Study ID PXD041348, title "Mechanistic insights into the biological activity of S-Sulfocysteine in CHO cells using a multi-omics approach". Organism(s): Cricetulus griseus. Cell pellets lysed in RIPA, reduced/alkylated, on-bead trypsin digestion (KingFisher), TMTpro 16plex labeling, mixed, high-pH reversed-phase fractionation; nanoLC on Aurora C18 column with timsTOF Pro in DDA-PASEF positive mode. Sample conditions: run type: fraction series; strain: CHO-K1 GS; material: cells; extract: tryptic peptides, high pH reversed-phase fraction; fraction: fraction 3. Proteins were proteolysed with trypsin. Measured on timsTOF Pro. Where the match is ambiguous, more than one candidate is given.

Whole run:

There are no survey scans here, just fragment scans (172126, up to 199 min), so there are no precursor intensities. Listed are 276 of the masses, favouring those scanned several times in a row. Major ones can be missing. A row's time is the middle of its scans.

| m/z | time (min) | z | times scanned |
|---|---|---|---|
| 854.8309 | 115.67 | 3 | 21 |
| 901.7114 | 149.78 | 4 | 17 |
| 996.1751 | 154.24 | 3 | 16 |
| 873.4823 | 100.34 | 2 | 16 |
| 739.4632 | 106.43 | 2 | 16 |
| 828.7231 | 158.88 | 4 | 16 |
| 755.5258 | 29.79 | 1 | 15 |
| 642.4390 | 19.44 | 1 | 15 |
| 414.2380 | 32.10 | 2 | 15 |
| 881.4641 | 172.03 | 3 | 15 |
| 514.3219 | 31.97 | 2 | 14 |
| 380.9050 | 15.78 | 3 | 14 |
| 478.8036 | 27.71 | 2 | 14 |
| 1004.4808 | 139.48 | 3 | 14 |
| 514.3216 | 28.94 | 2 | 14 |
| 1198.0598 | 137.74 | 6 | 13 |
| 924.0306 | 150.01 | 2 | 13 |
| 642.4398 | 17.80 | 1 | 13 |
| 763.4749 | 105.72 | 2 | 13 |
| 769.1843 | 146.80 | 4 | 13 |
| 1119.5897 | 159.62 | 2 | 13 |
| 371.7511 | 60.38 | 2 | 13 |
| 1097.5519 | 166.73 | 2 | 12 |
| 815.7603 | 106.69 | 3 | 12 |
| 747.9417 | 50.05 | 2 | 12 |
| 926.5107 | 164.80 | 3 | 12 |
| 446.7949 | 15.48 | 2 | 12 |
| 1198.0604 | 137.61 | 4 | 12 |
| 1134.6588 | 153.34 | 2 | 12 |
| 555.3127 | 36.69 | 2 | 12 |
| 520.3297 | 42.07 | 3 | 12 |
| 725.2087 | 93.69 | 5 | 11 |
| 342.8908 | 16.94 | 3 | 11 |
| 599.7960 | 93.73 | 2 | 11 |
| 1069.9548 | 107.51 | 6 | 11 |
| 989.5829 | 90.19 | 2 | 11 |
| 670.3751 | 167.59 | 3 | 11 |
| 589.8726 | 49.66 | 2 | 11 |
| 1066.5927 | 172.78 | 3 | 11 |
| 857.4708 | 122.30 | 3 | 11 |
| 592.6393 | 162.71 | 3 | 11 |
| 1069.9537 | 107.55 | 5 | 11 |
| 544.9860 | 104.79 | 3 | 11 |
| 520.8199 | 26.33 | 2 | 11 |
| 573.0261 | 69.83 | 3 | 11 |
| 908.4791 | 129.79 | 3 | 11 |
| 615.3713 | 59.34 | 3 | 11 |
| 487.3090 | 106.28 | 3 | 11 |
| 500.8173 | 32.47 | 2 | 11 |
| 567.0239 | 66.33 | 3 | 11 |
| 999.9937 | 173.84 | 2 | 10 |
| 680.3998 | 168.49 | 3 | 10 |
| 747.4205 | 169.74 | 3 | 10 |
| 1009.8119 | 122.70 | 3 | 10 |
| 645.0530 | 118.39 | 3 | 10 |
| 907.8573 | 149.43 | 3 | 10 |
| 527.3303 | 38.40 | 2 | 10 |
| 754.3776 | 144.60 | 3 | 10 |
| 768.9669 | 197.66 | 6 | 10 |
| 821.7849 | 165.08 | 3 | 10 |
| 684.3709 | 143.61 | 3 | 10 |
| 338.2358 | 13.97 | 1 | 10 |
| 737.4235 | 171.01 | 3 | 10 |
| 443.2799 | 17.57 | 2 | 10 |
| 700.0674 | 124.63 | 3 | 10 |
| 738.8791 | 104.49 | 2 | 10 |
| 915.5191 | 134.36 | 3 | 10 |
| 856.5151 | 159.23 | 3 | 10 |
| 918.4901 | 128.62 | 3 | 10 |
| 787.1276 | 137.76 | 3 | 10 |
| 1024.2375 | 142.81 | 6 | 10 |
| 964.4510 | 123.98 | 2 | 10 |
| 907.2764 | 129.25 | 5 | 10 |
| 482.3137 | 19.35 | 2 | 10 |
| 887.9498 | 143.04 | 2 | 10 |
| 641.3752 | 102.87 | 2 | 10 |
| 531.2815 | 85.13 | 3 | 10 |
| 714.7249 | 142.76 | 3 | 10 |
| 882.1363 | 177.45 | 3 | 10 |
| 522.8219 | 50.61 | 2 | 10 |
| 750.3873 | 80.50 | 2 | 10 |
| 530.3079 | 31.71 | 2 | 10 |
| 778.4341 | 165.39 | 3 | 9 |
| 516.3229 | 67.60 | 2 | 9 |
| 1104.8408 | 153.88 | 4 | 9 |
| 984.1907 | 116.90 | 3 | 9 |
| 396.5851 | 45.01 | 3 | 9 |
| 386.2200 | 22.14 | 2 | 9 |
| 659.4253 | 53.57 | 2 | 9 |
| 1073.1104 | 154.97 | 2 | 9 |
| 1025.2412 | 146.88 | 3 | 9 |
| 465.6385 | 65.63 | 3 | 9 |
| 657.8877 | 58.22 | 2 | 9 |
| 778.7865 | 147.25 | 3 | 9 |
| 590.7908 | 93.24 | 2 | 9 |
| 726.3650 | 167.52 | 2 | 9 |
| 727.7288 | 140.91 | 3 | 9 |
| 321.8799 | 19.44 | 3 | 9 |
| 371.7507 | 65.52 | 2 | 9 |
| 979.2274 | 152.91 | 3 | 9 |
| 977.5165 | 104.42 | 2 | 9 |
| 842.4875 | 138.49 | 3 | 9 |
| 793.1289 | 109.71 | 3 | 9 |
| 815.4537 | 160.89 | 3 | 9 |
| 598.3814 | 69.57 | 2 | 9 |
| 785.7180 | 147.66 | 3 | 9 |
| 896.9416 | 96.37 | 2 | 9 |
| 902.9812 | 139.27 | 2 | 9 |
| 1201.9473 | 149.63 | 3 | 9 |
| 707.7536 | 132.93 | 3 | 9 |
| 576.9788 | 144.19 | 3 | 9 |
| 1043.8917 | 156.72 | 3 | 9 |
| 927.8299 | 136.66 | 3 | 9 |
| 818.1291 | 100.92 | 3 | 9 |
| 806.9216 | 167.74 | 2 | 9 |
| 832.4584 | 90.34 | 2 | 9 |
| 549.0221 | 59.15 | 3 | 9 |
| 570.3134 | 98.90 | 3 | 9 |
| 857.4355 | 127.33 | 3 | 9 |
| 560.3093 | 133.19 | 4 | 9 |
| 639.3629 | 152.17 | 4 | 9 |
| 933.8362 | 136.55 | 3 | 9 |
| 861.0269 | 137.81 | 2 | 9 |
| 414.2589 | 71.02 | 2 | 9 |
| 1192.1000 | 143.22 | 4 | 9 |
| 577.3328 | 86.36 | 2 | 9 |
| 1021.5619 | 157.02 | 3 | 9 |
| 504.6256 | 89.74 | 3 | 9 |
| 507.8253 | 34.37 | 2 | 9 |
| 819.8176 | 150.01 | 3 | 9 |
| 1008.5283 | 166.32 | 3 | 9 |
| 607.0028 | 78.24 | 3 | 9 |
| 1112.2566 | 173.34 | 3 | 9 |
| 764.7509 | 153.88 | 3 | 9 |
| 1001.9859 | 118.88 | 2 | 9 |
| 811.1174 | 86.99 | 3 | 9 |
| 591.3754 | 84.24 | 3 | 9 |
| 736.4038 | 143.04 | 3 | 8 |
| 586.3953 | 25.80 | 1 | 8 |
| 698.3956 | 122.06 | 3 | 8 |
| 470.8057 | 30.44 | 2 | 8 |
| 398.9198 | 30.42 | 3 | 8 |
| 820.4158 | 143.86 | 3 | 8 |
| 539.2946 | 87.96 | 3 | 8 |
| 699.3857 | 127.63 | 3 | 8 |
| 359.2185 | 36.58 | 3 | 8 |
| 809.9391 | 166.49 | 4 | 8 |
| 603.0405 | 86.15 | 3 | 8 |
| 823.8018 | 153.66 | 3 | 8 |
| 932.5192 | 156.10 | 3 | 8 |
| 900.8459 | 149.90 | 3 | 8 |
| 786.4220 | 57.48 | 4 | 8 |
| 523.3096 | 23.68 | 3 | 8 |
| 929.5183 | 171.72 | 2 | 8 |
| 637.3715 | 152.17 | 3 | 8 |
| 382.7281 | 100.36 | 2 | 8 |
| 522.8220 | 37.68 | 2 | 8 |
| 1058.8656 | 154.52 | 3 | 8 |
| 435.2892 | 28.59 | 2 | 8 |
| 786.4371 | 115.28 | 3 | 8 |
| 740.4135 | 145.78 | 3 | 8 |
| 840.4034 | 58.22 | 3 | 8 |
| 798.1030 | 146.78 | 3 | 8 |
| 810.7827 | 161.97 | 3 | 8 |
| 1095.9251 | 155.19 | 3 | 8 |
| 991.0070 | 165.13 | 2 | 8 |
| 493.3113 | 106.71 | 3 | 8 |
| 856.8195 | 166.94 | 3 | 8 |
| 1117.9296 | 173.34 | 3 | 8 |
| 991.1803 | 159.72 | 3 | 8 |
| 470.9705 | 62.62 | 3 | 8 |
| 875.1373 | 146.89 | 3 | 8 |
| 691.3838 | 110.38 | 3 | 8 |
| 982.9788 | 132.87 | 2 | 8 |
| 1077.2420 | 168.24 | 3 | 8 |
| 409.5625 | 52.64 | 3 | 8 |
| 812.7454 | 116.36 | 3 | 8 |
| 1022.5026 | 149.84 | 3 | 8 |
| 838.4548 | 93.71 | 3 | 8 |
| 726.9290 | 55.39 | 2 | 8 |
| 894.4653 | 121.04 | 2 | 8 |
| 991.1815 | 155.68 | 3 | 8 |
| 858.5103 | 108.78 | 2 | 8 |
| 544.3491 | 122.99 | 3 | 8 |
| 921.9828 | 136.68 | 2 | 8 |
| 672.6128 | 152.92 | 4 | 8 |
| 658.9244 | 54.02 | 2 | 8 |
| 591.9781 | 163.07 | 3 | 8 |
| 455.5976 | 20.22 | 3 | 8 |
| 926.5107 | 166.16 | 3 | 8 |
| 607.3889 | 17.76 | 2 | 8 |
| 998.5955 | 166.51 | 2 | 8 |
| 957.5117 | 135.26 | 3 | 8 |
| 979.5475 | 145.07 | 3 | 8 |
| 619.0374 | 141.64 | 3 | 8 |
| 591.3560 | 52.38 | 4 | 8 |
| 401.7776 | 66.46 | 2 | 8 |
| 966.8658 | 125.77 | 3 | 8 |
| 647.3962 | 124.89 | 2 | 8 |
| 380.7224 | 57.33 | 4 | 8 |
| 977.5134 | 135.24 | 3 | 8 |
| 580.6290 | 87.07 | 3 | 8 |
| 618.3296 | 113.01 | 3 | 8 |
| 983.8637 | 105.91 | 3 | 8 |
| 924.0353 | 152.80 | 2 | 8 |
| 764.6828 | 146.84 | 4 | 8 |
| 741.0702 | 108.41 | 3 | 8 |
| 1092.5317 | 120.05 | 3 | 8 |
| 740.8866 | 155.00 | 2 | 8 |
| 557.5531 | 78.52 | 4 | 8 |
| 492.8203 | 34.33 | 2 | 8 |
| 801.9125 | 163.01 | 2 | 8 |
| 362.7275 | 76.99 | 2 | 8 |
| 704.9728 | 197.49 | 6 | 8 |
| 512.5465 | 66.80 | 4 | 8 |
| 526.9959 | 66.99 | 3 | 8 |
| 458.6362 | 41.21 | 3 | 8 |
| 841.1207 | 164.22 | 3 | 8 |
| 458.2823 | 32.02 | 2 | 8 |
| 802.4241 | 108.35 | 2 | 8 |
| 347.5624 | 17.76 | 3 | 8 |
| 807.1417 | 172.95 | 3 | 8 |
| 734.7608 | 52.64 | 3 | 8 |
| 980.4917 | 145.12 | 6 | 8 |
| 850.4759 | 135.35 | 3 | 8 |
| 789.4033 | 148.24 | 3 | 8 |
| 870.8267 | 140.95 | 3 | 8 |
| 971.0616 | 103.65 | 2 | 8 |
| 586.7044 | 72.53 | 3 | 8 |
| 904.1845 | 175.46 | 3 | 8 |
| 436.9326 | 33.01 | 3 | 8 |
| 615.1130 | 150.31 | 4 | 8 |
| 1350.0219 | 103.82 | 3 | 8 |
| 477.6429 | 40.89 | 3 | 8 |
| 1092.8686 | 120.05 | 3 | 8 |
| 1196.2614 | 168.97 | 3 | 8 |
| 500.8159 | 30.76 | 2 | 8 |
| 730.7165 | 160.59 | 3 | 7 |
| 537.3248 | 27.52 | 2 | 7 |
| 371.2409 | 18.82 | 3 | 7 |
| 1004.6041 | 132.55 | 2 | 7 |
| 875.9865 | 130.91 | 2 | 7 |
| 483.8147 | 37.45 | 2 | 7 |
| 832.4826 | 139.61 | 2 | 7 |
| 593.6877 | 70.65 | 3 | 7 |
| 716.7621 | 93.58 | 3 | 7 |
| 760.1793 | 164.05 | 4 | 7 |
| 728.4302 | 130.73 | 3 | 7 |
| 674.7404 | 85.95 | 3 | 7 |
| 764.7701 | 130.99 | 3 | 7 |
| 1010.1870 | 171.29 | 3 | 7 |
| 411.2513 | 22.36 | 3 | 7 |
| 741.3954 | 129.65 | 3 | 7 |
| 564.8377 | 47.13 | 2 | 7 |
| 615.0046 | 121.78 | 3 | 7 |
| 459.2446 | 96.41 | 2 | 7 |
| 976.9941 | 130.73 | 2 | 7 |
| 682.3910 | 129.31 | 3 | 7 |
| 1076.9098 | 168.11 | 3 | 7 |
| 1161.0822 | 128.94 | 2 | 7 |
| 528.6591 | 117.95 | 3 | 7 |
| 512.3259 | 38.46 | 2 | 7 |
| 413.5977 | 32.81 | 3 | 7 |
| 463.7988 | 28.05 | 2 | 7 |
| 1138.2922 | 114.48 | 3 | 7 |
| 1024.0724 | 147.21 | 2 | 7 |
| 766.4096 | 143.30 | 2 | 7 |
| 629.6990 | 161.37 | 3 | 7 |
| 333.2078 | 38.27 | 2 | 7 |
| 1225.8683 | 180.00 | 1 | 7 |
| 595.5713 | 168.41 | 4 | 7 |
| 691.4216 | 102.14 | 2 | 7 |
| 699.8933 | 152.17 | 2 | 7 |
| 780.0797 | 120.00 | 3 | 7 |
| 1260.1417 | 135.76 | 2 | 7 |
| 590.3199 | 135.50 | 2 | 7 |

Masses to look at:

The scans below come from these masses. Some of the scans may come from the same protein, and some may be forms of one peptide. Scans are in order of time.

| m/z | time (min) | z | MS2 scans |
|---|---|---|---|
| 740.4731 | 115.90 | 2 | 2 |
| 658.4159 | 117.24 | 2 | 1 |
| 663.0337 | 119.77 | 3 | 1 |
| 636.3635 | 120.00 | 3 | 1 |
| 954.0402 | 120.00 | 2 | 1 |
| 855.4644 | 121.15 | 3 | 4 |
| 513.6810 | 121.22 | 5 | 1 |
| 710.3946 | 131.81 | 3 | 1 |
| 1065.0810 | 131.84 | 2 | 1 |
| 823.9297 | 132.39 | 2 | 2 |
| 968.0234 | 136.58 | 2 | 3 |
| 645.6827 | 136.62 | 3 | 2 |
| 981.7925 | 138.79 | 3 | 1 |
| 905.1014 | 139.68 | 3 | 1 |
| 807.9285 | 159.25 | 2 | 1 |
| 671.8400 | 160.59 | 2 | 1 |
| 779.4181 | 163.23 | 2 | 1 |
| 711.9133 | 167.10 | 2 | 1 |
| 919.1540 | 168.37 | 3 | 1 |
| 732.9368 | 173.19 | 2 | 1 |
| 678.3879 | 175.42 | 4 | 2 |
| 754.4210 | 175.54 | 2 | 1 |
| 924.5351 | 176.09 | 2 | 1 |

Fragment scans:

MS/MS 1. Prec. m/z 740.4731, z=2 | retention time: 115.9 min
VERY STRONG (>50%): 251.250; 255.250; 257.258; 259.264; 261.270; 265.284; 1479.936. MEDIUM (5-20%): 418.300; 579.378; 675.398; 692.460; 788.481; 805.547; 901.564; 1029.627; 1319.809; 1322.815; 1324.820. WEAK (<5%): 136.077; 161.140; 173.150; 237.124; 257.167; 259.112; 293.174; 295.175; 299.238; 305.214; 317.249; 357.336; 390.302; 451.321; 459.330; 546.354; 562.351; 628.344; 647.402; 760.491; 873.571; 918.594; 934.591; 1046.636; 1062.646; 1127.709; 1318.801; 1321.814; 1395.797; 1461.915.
Leading candidate: [TMTpro]-LQELIQK[TMTpro]
Chance of being right: 80%
Not ruled out: [TMTpro]-LQEILQK[TMTpro] 10%
Marked peaks (first sequence):
* 1479.936 = parent
* 788.481 = b4
* 901.564 = b5
* 675.398 = b3
* 579.378 = y2
* 692.460 = y3
* 418.300 = b1
* 1029.627 = b6
* 805.547 = y4
* 451.321 = y1
* 1062.646 = y6
* 934.591 = y5
* 546.354 = b2
* 760.491 = a4
* 647.402 = a3
* 390.302 = a1
* 873.571 = a5
* 305.214 = whole tag
* 562.351 = y2-NH3

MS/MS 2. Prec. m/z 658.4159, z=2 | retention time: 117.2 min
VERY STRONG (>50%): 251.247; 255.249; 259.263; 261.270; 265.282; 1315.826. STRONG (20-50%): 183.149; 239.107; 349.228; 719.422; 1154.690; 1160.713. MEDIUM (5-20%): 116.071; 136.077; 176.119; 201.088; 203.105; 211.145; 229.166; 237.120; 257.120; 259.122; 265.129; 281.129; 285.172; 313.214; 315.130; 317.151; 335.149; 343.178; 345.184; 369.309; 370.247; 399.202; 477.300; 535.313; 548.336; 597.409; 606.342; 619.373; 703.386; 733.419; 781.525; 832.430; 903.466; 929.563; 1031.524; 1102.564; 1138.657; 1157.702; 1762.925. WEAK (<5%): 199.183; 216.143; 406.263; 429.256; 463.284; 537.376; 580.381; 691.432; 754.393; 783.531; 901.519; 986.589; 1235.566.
Leading candidate: [TMTpro]-TEALPLLVR
Chance of being right: 75%
Marked peaks:
* 1315.826 = parent
* 719.422 = b4
* 606.342 = b3
* 597.409 = y5
* 781.525 = y7
* 929.563 = b6
* 370.247 = y3-NH3
* 406.263 = b1
* 580.381 = y5-NH3
* 691.432 = a4

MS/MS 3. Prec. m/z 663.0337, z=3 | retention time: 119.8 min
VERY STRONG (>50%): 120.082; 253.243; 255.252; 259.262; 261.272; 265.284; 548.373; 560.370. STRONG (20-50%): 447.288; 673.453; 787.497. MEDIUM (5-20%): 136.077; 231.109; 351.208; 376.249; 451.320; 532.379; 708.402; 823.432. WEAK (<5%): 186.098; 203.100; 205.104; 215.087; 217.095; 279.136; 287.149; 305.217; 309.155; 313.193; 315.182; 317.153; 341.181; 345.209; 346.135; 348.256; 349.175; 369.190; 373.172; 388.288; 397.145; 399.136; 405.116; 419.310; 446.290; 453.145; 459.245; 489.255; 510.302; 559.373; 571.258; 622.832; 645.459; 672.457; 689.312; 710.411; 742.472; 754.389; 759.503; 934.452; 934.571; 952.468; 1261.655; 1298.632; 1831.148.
Leading candidate: [TMTpro]-AALINFTEDC[Carbamidomethyl]PK[TMTpro]
Chance of being right: 99%
Marked peaks:
* 120.082 = imm F
* 560.370 = b3
* 548.373 = y2
* 787.497 = b5
* 673.453 = b4
* 447.288 = b2
* 451.320 = y1
* 823.432 = y4
* 708.402 = y3
* 376.249 = b1
* 532.379 = a3
* 1261.655 = b9-H2O
* 759.503 = a5
* 934.571 = b6
* 645.459 = a4
* 952.468 = y5
* 348.256 = a1
* 934.452 = y5-H2O

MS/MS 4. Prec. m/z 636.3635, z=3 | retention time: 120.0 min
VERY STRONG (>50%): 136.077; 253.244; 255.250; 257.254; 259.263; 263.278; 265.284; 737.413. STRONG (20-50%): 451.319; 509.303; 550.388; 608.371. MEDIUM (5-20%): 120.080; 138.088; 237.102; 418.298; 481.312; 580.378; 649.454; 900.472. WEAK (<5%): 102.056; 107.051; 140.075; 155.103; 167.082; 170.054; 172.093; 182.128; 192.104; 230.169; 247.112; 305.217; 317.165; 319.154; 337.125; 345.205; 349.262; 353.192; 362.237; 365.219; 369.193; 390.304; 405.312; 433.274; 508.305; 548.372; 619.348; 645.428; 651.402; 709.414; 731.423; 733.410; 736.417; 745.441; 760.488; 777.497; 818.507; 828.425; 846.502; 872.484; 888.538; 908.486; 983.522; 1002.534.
Leading candidate: [TMTpro]-GFVEYTEQVVK[TMTpro]
Chance of being right: 99%
Marked peaks:
* 136.077 = imm Y
* 737.413 = b4
* 608.371 = b3
* 550.388 = y2
* 451.319 = y1
* 509.303 = b2
* 900.472 = b5
* 580.378 = a3
* 649.454 = y3
* 481.312 = a2
* 120.080 = imm F
* 709.414 = a4
* 102.056 = imm E
* 362.237 = b1
* 872.484 = a5
* 760.488 = y4-NH3
* 983.522 = b6-H2O
* 888.538 = y5-H2O

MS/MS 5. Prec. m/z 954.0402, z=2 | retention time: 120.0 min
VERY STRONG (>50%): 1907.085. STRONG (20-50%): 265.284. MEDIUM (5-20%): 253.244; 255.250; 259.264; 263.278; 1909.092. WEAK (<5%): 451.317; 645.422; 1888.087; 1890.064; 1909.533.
Leading candidate: [TMTpro]-GFVEYTEQVVK[TMTpro]
Chance of being right: 60%
Marked peaks:
* 1907.085 = parent
* 451.317 = y1

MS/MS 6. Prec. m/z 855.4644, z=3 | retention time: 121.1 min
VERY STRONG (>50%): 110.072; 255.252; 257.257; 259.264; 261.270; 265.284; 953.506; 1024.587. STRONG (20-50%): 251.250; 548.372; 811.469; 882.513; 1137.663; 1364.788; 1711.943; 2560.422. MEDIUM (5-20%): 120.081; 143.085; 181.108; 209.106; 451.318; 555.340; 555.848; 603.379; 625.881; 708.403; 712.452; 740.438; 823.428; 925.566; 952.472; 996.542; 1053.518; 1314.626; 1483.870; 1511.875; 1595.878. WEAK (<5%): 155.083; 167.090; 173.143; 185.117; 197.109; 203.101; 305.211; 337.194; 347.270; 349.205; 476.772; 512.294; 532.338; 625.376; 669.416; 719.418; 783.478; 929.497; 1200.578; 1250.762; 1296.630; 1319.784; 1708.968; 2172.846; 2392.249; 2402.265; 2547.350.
Compared with scan 3, the neutral mass is about 577.29 Da heavier. Recurring here: scan 3's y1, y2, y3, y4 and y5. Shifted by that mass: scan 3's b2 to 1024.587 (b8 here), b3 to 1137.663 (b9 here), b4 to 1250.762 (b10 here), b5 to 1364.788 (b11 here), b6 to 1511.875 (b12 here).
Leading candidate: [TMTpro]-VQAHAAAALINFTEDC[Carbamidomethyl]PK[TMTpro]
Chance of being right: 99%
Marked peaks:
* 1024.587 = b8
* 110.072 = imm H
* 1137.663 = b9
* 548.372 = y2
* 882.513 = b6
* 811.469 = b5
* 1364.788 = b11
* 740.438 = b4
* 603.379 = b3
* 708.403 = y3
* 823.428 = y4
* 1053.518 = y6
* 952.472 = y5
* 625.881 = b10 2+
* 120.081 = imm F
* 1595.878 = b13-NH3
* 1314.626 = y8
* 1511.875 = b12
* 1483.870 = a12
* 451.318 = y1
* 783.478 = a5
* 1296.630 = y8-H2O
* 532.338 = b2
* 1200.578 = y7
* 1250.762 = b10

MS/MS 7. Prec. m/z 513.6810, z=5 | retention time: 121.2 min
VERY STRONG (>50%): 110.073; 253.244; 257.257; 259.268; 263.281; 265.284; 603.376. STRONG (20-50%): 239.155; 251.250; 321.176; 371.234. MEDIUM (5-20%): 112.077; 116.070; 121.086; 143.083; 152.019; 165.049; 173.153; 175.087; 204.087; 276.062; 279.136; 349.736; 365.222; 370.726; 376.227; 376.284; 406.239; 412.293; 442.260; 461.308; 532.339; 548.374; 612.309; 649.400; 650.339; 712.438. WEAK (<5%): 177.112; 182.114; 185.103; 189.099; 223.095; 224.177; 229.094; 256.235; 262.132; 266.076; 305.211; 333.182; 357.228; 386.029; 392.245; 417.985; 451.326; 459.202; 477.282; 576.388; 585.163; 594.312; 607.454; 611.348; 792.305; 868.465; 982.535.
The same neutral mass as scan 6, at another charge and at about the same time. Shared peaks include scan 6's b2, b3, y1 and y2.
Leading candidate: [TMTpro]-VQAHAAAALINFTEDC[Carbamidomethyl]PK[TMTpro]
Chance of being right: 90%
Marked peaks:
* 110.073 = imm H
* 603.376 = b3
* 548.374 = y2
* 532.339 = b2
* 406.239 = b5 2+
* 376.284 = a1
* 370.726 = b4 2+
* 451.326 = y1
* 868.465 = y13-H2O 2+
* 477.282 = b7 2+

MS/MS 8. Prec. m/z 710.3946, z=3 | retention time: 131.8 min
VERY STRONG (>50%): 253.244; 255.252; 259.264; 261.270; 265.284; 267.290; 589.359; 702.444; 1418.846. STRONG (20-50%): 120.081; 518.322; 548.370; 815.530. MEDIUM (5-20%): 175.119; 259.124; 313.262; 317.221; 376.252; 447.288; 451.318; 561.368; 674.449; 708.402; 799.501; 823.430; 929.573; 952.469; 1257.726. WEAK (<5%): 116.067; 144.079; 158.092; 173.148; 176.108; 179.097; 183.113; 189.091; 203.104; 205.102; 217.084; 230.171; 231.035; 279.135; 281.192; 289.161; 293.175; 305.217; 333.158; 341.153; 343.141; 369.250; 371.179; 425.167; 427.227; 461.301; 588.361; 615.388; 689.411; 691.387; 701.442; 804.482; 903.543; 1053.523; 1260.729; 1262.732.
Compared with scan 3, this peptide measures about 142.08 Da heavier. The peaks in common include scan 3's b1, b2, y1, y2, y3, y4 and y5. Shifted by that mass: scan 3's b3 to 702.444 (b5 here), b4 to 815.530 (b6 here), b5 to 929.573 (b7 here).
Leading candidate: [TMTpro]-AAAALINFTEDC[Carbamidomethyl]PK[TMTpro]
Chance of being right: 90%
Marked peaks:
* 702.444 = b5
* 589.359 = b4
* 548.370 = y2
* 120.081 = imm F
* 815.530 = b6
* 518.322 = b3
* 823.430 = y4
* 929.573 = b7
* 708.402 = y3
* 952.469 = y5
* 451.318 = y1
* 674.449 = a5
* 447.288 = b2
* 561.368 = a4
* 376.252 = b1
* 1053.523 = y6
* 369.250 = int AALI

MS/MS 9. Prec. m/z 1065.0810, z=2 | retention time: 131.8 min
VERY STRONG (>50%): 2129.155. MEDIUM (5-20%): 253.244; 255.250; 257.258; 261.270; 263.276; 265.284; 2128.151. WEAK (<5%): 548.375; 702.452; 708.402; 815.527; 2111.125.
Same neutral mass as scan 8, at another charge and at about the same time. Shared peaks include scan 8's b5, b6, y2 and y3.
Leading candidate: [TMTpro]-AAAALINFTEDC[Carbamidomethyl]PK[TMTpro]
Chance of being right: 90%
Marked peaks:
* 2129.155 = parent
* 815.527 = b6
* 548.375 = y2
* 708.402 = y3
* 702.452 = b5

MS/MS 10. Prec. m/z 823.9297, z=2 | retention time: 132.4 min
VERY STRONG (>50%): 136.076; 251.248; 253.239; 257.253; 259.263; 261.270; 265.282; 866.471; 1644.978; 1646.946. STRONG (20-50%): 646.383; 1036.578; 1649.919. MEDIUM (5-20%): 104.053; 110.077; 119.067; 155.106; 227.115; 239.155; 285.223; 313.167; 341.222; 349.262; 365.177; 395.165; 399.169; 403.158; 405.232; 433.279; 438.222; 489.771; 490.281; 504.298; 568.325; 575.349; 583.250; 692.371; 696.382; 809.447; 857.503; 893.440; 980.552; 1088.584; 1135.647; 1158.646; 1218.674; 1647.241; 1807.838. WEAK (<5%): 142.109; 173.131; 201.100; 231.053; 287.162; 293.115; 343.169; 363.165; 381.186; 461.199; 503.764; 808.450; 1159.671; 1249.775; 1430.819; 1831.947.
Leading candidate: [TMTpro]-QAAAYGLGVMAQY
Chance of being right: 99%
Marked peaks:
* 136.076 = imm Y
* 866.471 = b6
* 1036.578 = b8
* 646.383 = b4
* 809.447 = b5
* 575.349 = b3
* 1135.647 = b9
* 433.279 = b1
* 104.053 = imm M
* 363.165 = y3-H2O
* 293.115 = y2-NH3

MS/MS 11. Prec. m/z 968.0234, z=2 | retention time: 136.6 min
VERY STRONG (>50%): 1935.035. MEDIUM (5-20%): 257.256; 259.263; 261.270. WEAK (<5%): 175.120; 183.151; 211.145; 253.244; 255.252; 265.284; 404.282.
Leading candidate: [TMTpro]-VAAAESMPLLLEC[Carbamidomethyl]AR
Chance of being right: 60%
Marked peaks:
* 1935.035 = parent
* 175.120 = y1
* 404.282 = b1

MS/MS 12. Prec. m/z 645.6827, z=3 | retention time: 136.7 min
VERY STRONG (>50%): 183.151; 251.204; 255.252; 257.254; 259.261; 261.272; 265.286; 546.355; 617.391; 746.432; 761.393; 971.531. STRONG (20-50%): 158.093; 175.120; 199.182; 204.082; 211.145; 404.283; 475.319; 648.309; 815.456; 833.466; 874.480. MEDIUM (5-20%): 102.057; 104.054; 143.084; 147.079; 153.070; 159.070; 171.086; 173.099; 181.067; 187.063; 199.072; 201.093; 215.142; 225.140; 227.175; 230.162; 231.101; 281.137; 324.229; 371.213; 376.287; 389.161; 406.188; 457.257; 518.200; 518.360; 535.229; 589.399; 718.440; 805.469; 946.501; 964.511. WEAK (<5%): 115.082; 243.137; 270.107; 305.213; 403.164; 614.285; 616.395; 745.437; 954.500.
Leading candidate: [TMTpro]-VAAAESMPLLLEC[Carbamidomethyl]AR
Chance of being right: 99%
Marked peaks:
* 971.531 = y8
* 546.355 = b3
* 617.391 = b4
* 761.393 = y6
* 746.432 = b5
* 833.466 = b6
* 475.319 = b2
* 648.309 = y5
* 874.480 = y7
* 815.456 = b6-H2O
* 158.093 = y1-NH3
* 199.182 = int LL-CO
* 211.145 = int PL
* 175.120 = y1
* 404.283 = b1
* 227.175 = int LL
* 535.229 = y4
* 718.440 = a5
* 805.469 = a6
* 518.360 = a3
* 104.054 = imm M
* 406.188 = y3
* 964.511 = b7
* 376.287 = a1
* 589.399 = a4
* 389.161 = y3-NH3
* 518.200 = y4-NH3
* 324.229 = int PLL
* 946.501 = b7-H2O
* 305.213 = whole tag
* 954.500 = y8-NH3
* 403.164 = int LEC[Carbamidomethyl]

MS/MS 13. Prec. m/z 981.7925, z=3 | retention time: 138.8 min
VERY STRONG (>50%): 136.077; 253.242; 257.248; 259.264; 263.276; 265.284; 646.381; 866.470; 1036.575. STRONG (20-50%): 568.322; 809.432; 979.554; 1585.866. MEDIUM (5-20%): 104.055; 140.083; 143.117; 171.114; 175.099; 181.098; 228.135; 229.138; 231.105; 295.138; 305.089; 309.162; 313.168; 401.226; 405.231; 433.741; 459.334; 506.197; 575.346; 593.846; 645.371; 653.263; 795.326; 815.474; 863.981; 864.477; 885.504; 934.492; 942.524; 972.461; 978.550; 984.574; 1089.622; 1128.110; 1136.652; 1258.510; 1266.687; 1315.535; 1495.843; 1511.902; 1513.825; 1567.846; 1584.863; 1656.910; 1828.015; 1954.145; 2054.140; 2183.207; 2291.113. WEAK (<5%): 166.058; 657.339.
Against scan 10, this peptide measures about 1296.51 Da heavier. Shared peaks include that scan's b3, b4, b6 and b8.
Leading candidate: [TMTpro]-QAAAYGLGVMAQYGGDNYRPFC[Carbamidomethyl]TE
Chance of being right: 90%
Marked peaks:
* 136.077 = imm Y
* 1036.575 = b8
* 646.381 = b4
* 866.470 = b6
* 979.554 = b7
* 104.055 = imm M
* 653.263 = y5
* 2291.113 = b19
* 795.326 = y13-NH3 2+
* 575.346 = b3
* 1258.510 = y10
* 228.135 = int GLG
* 1266.687 = b10
* 1315.535 = y11
* 401.226 = int RPF

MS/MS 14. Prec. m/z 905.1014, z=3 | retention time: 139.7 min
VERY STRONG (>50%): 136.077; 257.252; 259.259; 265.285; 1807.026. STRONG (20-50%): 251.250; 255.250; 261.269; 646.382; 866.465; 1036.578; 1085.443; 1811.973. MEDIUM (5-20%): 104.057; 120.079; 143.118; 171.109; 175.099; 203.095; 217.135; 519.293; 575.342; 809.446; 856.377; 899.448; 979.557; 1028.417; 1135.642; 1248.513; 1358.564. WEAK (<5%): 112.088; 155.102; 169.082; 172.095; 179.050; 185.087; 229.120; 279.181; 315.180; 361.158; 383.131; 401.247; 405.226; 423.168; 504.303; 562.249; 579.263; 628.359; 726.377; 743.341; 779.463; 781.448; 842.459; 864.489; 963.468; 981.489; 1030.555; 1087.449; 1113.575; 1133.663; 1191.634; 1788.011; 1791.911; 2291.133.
Relative to scan 13, this peptide measures about 230.07 Da lighter. Shared peaks include that scan's b3, b4, b6, b7, b8 and b19. Shifted by that mass: that scan's y10 to 1028.417 (y8 here), y11 to 1085.443 (y9 here).
Leading candidate: [TMTpro]-QAAAYGLGVMAQYGGDNYRPFC[Carbamidomethyl]
Chance of being right: 99%
Marked peaks:
* 136.077 = imm Y
* 866.465 = b6
* 1036.578 = b8
* 1085.443 = y9
* 646.382 = b4
* 1135.642 = b9
* 120.079 = imm F
* 979.557 = b7
* 575.342 = b3
* 809.446 = b5
* 856.377 = y6
* 1248.513 = y10
* 1358.564 = y11-H2O
* 1028.417 = y8
* 423.168 = y3
* 179.050 = y1
* 2291.133 = b19
* 579.263 = y4
* 112.088 = imm R-NH3
* 562.249 = y4-NH3
* 781.448 = a5
* 504.303 = b2

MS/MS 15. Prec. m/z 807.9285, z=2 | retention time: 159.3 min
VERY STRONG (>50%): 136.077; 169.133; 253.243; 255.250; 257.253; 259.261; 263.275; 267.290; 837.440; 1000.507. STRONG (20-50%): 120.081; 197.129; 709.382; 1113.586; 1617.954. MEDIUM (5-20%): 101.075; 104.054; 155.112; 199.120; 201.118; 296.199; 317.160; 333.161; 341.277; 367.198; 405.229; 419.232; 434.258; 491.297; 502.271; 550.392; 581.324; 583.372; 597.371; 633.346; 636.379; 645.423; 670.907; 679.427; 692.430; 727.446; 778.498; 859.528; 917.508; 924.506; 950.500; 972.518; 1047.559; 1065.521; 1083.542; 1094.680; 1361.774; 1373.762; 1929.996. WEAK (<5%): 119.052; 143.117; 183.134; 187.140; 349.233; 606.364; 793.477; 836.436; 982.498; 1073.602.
Leading candidate: [TMTpro]-EFQQYLPVVMG
Chance of being right: 99%
Marked peaks:
* 136.077 = imm Y
* 837.440 = b4
* 1000.507 = b5
* 1113.586 = b6
* 120.081 = imm F
* 709.382 = b3
* 581.324 = b2
* 502.271 = y5
* 434.258 = b1
* 104.054 = imm M
* 982.498 = b5-H2O

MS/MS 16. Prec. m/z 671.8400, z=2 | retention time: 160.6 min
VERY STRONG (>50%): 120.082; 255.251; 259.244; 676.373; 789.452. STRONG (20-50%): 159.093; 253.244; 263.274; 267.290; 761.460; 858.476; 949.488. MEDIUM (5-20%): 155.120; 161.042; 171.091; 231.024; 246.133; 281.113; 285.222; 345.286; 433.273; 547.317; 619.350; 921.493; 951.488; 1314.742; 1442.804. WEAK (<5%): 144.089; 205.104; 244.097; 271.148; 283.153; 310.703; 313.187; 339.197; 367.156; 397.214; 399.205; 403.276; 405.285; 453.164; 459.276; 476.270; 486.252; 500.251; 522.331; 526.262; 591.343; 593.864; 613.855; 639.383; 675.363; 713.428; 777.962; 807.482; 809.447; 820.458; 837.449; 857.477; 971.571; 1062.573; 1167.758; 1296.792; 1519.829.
Leading candidate: [TMTpro]-QWGLC[Carbamidomethyl]IFD
Chance of being right: 98%
Marked peaks:
* 120.082 = imm F
* 676.373 = b3
* 789.452 = b4
* 949.488 = b5
* 159.093 = imm W
* 761.460 = a4
* 433.273 = b1
* 619.350 = b2
* 921.493 = a5
* 281.113 = y2
* 1062.573 = b6

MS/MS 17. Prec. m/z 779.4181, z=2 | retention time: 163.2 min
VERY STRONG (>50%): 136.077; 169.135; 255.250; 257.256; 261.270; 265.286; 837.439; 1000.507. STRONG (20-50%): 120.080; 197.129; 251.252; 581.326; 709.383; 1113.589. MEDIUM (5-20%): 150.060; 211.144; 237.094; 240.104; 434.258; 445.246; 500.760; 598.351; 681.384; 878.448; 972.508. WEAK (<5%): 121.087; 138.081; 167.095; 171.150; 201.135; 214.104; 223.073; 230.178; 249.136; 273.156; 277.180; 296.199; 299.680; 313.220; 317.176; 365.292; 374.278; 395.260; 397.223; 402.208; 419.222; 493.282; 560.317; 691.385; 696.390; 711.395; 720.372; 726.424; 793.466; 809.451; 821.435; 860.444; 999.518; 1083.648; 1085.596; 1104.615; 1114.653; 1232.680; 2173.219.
Compared with scan 15, the neutral mass is about 57.02 Da lighter. Shared peaks include that scan's b1, b2, b3, b4, b5 and b6. Shifted by that mass: scan 15's y5 to 445.246 (y4 here).
Leading candidate: [TMTpro]-EFQQYLPVVM
Chance of being right: 99%
Marked peaks:
* 837.439 = b4
* 136.077 = imm Y
* 169.135 = int PV-CO
* 1000.507 = b5
* 709.383 = b3
* 1113.589 = b6
* 120.080 = imm F
* 197.129 = int PV
* 581.326 = b2
* 434.258 = b1
* 445.246 = y4
* 972.508 = a5
* 150.060 = y1
* 211.144 = int LP
* 681.384 = a3
* 1085.596 = a6
* 809.451 = a4
* 296.199 = int PVV

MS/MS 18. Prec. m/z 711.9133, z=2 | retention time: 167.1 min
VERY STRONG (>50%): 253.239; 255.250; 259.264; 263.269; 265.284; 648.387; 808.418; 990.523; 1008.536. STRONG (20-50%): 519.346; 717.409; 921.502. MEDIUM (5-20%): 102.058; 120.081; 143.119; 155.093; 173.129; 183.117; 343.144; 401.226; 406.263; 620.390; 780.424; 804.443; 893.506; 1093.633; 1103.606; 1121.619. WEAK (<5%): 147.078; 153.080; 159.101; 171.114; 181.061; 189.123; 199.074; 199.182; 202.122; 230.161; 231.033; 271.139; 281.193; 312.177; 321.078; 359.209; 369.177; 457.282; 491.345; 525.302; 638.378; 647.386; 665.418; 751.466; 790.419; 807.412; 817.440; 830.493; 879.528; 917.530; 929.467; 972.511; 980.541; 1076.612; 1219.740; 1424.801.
Leading candidate: [TMTpro]-TIEC[Carbamidomethyl]ISLIGL
Chance of being right: 99%
Marked peaks:
* 648.387 = b3
* 808.418 = b4
* 990.523 = b6-H2O
* 1008.536 = b6
* 519.346 = b2
* 921.502 = b5
* 780.424 = a4
* 406.263 = b1
* 1121.619 = b7
* 1103.606 = b7-H2O
* 893.506 = a5
* 620.390 = a3
* 171.114 = y2-H2O
* 189.123 = y2
* 980.541 = a6

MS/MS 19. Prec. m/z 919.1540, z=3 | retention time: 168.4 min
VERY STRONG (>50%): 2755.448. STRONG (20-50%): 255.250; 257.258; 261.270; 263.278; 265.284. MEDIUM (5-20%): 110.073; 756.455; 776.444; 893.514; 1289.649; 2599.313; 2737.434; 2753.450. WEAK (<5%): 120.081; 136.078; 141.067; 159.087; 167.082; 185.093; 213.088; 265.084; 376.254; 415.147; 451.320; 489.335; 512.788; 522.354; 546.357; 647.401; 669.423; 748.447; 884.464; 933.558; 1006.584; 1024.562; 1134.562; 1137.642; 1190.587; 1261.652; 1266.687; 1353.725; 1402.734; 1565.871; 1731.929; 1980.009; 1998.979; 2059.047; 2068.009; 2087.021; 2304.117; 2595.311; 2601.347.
Leading candidate: [TMTpro]-AIGTEPDSDVLSEIMHSFAK[TMTpro]
Chance of being right: 99%
Marked peaks:
* 2755.448 = parent
* 756.455 = y4
* 776.444 = b5
* 893.514 = y5
* 110.073 = imm H
* 1289.649 = b10
* 2087.021 = b17
* 669.423 = y3
* 1190.587 = b9
* 1402.734 = b11
* 1980.009 = y15
* 522.354 = y2
* 415.147 = int PDSD
* 120.081 = imm F
* 489.335 = b2
* 1137.642 = y7
* 451.320 = y1
* 1266.687 = y8
* 1024.562 = y6
* 647.401 = b4
* 1353.725 = y9
* 1261.652 = a10
* 376.254 = b1
* 1565.871 = y11
* 546.357 = b3
* 512.788 = y6 2+
* 748.447 = a5
* 1731.929 = b14
* 884.464 = y13 2+

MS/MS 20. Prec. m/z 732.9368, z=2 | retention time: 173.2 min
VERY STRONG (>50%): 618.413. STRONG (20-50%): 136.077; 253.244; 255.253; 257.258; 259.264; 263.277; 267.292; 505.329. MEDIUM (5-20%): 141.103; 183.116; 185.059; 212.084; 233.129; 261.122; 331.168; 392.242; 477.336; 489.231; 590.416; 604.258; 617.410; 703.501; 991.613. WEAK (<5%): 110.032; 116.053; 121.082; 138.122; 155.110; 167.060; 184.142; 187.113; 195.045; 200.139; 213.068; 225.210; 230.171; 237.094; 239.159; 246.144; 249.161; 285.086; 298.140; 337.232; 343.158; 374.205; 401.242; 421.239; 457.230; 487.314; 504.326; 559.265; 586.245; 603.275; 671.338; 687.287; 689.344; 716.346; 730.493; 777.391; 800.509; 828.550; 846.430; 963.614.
Leading candidate: [TMTpro]-SLLIPYLDNL
Chance of being right: 98%
Marked peaks:
* 618.413 = b3
* 136.077 = imm Y
* 505.329 = b2
* 489.231 = int PYLD
* 991.613 = b6
* 590.416 = a3
* 392.242 = b1
* 477.336 = a2
* 374.205 = int IPY
* 963.614 = a6
* 457.230 = y4-NH3
* 603.275 = int PYLDN
* 828.550 = b5
* 343.158 = y3-H2O
* 487.314 = b2-H2O
* 246.144 = y2

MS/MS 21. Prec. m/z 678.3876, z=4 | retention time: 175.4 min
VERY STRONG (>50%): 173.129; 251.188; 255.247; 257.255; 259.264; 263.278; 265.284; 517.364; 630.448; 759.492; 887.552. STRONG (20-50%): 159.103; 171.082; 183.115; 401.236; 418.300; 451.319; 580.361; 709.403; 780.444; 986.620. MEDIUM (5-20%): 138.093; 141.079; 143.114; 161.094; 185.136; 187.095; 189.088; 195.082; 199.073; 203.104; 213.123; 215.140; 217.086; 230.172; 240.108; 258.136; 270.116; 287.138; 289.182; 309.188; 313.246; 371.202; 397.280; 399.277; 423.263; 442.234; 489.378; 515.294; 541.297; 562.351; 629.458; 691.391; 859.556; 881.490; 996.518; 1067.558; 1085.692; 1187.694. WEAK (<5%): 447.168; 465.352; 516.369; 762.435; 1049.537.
Leading candidate: [TMTpro]-LVLEQVVTSIASVADTAEEK[TMTpro]
Chance of being right: 99%
Marked peaks:
* 759.492 = b4
* 887.552 = b5
* 630.448 = b3
* 517.364 = b2
* 709.403 = y3
* 986.620 = b6
* 580.361 = y2
* 451.319 = y1
* 418.300 = b1
* 780.444 = y4
* 401.236 = int VTSI
* 996.518 = y6
* 1085.692 = b7
* 1067.558 = y7
* 562.351 = y2-H2O
* 881.490 = y5
* 859.556 = a5
* 691.391 = y3-H2O
* 489.378 = a2
* 762.435 = y4-H2O
* 1049.537 = y7-H2O

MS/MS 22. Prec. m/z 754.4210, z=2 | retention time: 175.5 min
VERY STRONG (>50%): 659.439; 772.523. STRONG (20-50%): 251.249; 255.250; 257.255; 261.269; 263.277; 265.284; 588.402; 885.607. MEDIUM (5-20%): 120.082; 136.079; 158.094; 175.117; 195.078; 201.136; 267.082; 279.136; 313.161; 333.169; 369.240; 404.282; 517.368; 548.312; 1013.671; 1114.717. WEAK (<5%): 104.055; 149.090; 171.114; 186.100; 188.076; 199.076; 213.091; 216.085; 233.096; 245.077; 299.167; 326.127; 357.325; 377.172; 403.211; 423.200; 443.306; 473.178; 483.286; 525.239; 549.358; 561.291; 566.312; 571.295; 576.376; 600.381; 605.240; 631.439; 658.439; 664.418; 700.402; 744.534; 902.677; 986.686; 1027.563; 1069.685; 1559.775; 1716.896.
Leading candidate: [TMTpro]-VIAALLQTMED
Chance of being right: 99%
Marked peaks:
* 772.523 = b5
* 659.439 = b4
* 885.607 = b6
* 588.402 = b3
* 1114.717 = b8
* 517.368 = b2
* 404.282 = b1
* 1013.671 = b7
* 245.077 = y2-H2O
* 744.534 = a5

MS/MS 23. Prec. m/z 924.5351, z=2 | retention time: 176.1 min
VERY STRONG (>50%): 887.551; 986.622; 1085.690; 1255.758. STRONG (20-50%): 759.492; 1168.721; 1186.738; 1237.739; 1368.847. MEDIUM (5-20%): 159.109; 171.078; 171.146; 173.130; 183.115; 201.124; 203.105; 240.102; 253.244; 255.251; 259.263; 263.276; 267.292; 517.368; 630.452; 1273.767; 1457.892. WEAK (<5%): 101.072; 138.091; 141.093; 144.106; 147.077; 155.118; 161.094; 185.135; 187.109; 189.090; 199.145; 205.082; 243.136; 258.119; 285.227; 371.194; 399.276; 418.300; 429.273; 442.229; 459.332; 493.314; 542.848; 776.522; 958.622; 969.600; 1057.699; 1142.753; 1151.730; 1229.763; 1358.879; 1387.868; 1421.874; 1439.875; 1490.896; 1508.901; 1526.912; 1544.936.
Relative to scan 21, the neutral mass is about 862.47 Da lighter. Recurring here: that scan's b1, b2, b3, b4, b5, b6 and b7.
Leading candidate: [TMTpro]-LVLEQVVTSIASVAD
Chance of being right: 99%
Marked peaks:
* 986.622 = b6
* 1085.690 = b7
* 887.551 = b5
* 1255.758 = b9-H2O
* 1186.738 = b8
* 1368.847 = b10-H2O
* 1168.721 = b8-H2O
* 759.492 = b4
* 173.130 = int VT-CO
* 630.452 = b3
* 517.368 = b2
* 183.115 = int VT-H2O
* 1457.892 = b11
* 201.124 = int VT
* 1273.767 = b9
* 187.109 = int SV
* 205.082 = y2
* 101.072 = imm Q
* 958.622 = a6
* 243.136 = int LE
* 1526.912 = b12-H2O
* 418.300 = b1
* 969.600 = b6-NH3
* 1439.875 = b11-H2O
* 199.145 = int VV
* 371.194 = int LEQ
* 1057.699 = a7
* 1544.936 = b12

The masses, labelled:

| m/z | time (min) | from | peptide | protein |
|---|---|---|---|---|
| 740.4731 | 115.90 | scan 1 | [TMTpro]-LQELIQK[TMTpro] (I or L uncertain) | Ipo5 |
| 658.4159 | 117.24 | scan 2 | [TMTpro]-TEALPLLVR (uncertain) | Ipo5, if the peptide is right |
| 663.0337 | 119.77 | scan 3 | [TMTpro]-AALINFTEDC[Carbamidomethyl]PK[TMTpro] | Ipo5 |
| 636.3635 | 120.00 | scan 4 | [TMTpro]-GFVEYTEQVVK[TMTpro] | Ipo5 |
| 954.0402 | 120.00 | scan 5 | [TMTpro]-GFVEYTEQVVK[TMTpro] (uncertain) | Ipo5, if the peptide is right |
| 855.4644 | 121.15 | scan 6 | [TMTpro]-VQAHAAAALINFTEDC[Carbamidomethyl]PK[TMTpro] | Ipo5 |
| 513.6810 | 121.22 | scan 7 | [TMTpro]-VQAHAAAALINFTEDC[Carbamidomethyl]PK[TMTpro] | Ipo5 |
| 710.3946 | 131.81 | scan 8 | [TMTpro]-AAAALINFTEDC[Carbamidomethyl]PK[TMTpro] | Ipo5 |
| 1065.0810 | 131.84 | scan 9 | [TMTpro]-AAAALINFTEDC[Carbamidomethyl]PK[TMTpro] | Ipo5 |
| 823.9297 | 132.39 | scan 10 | [TMTpro]-QAAAYGLGVMAQY | Ipo5 |
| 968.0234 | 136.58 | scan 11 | [TMTpro]-VAAAESMPLLLEC[Carbamidomethyl]AR (uncertain) | Ipo5, if the peptide is right |
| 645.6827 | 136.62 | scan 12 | [TMTpro]-VAAAESMPLLLEC[Carbamidomethyl]AR | Ipo5 |
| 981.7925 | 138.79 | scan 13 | [TMTpro]-QAAAYGLGVMAQYGGDNYRPFC[Carbamidomethyl]TE | Ipo5 |
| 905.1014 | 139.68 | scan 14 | [TMTpro]-QAAAYGLGVMAQYGGDNYRPFC[Carbamidomethyl] | Ipo5 |
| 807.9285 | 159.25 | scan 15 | [TMTpro]-EFQQYLPVVMG | Ipo5 |
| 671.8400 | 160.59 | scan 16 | [TMTpro]-QWGLC[Carbamidomethyl]IFD | Ipo5 |
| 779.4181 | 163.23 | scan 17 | [TMTpro]-EFQQYLPVVM | Ipo5 |
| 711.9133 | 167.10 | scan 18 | [TMTpro]-TIEC[Carbamidomethyl]ISLIGL | Ipo5 |
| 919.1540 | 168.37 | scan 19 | [TMTpro]-AIGTEPDSDVLSEIMHSFAK[TMTpro] | Ipo5 |
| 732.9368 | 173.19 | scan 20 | [TMTpro]-SLLIPYLDNL | Ipo5 |
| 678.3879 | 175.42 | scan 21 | [TMTpro]-LVLEQVVTSIASVADTAEEK[TMTpro] | Ipo5 |
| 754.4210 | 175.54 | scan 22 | [TMTpro]-VIAALLQTMED | Ipo5 |
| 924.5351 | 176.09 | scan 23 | [TMTpro]-LVLEQVVTSIASVAD | Ipo5 |

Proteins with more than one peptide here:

- Scans 1, 3, 4, 6, 7, 8, 9, 10, 12, 13, 14, 15, 16, 17, 18, 19, 20, 21, 22 and 23: 18 peptides of Importin-5 (Ipo5, A0A9J7F3T2). These scans cover residues 414-424, 430-457, 469-475, 479-498, 529-538, 590-600, 667-677, 693-707, 728-747, 854-861 and 895-918 of its 1069 residues. Scans 2, 5 and 11 may belong here too.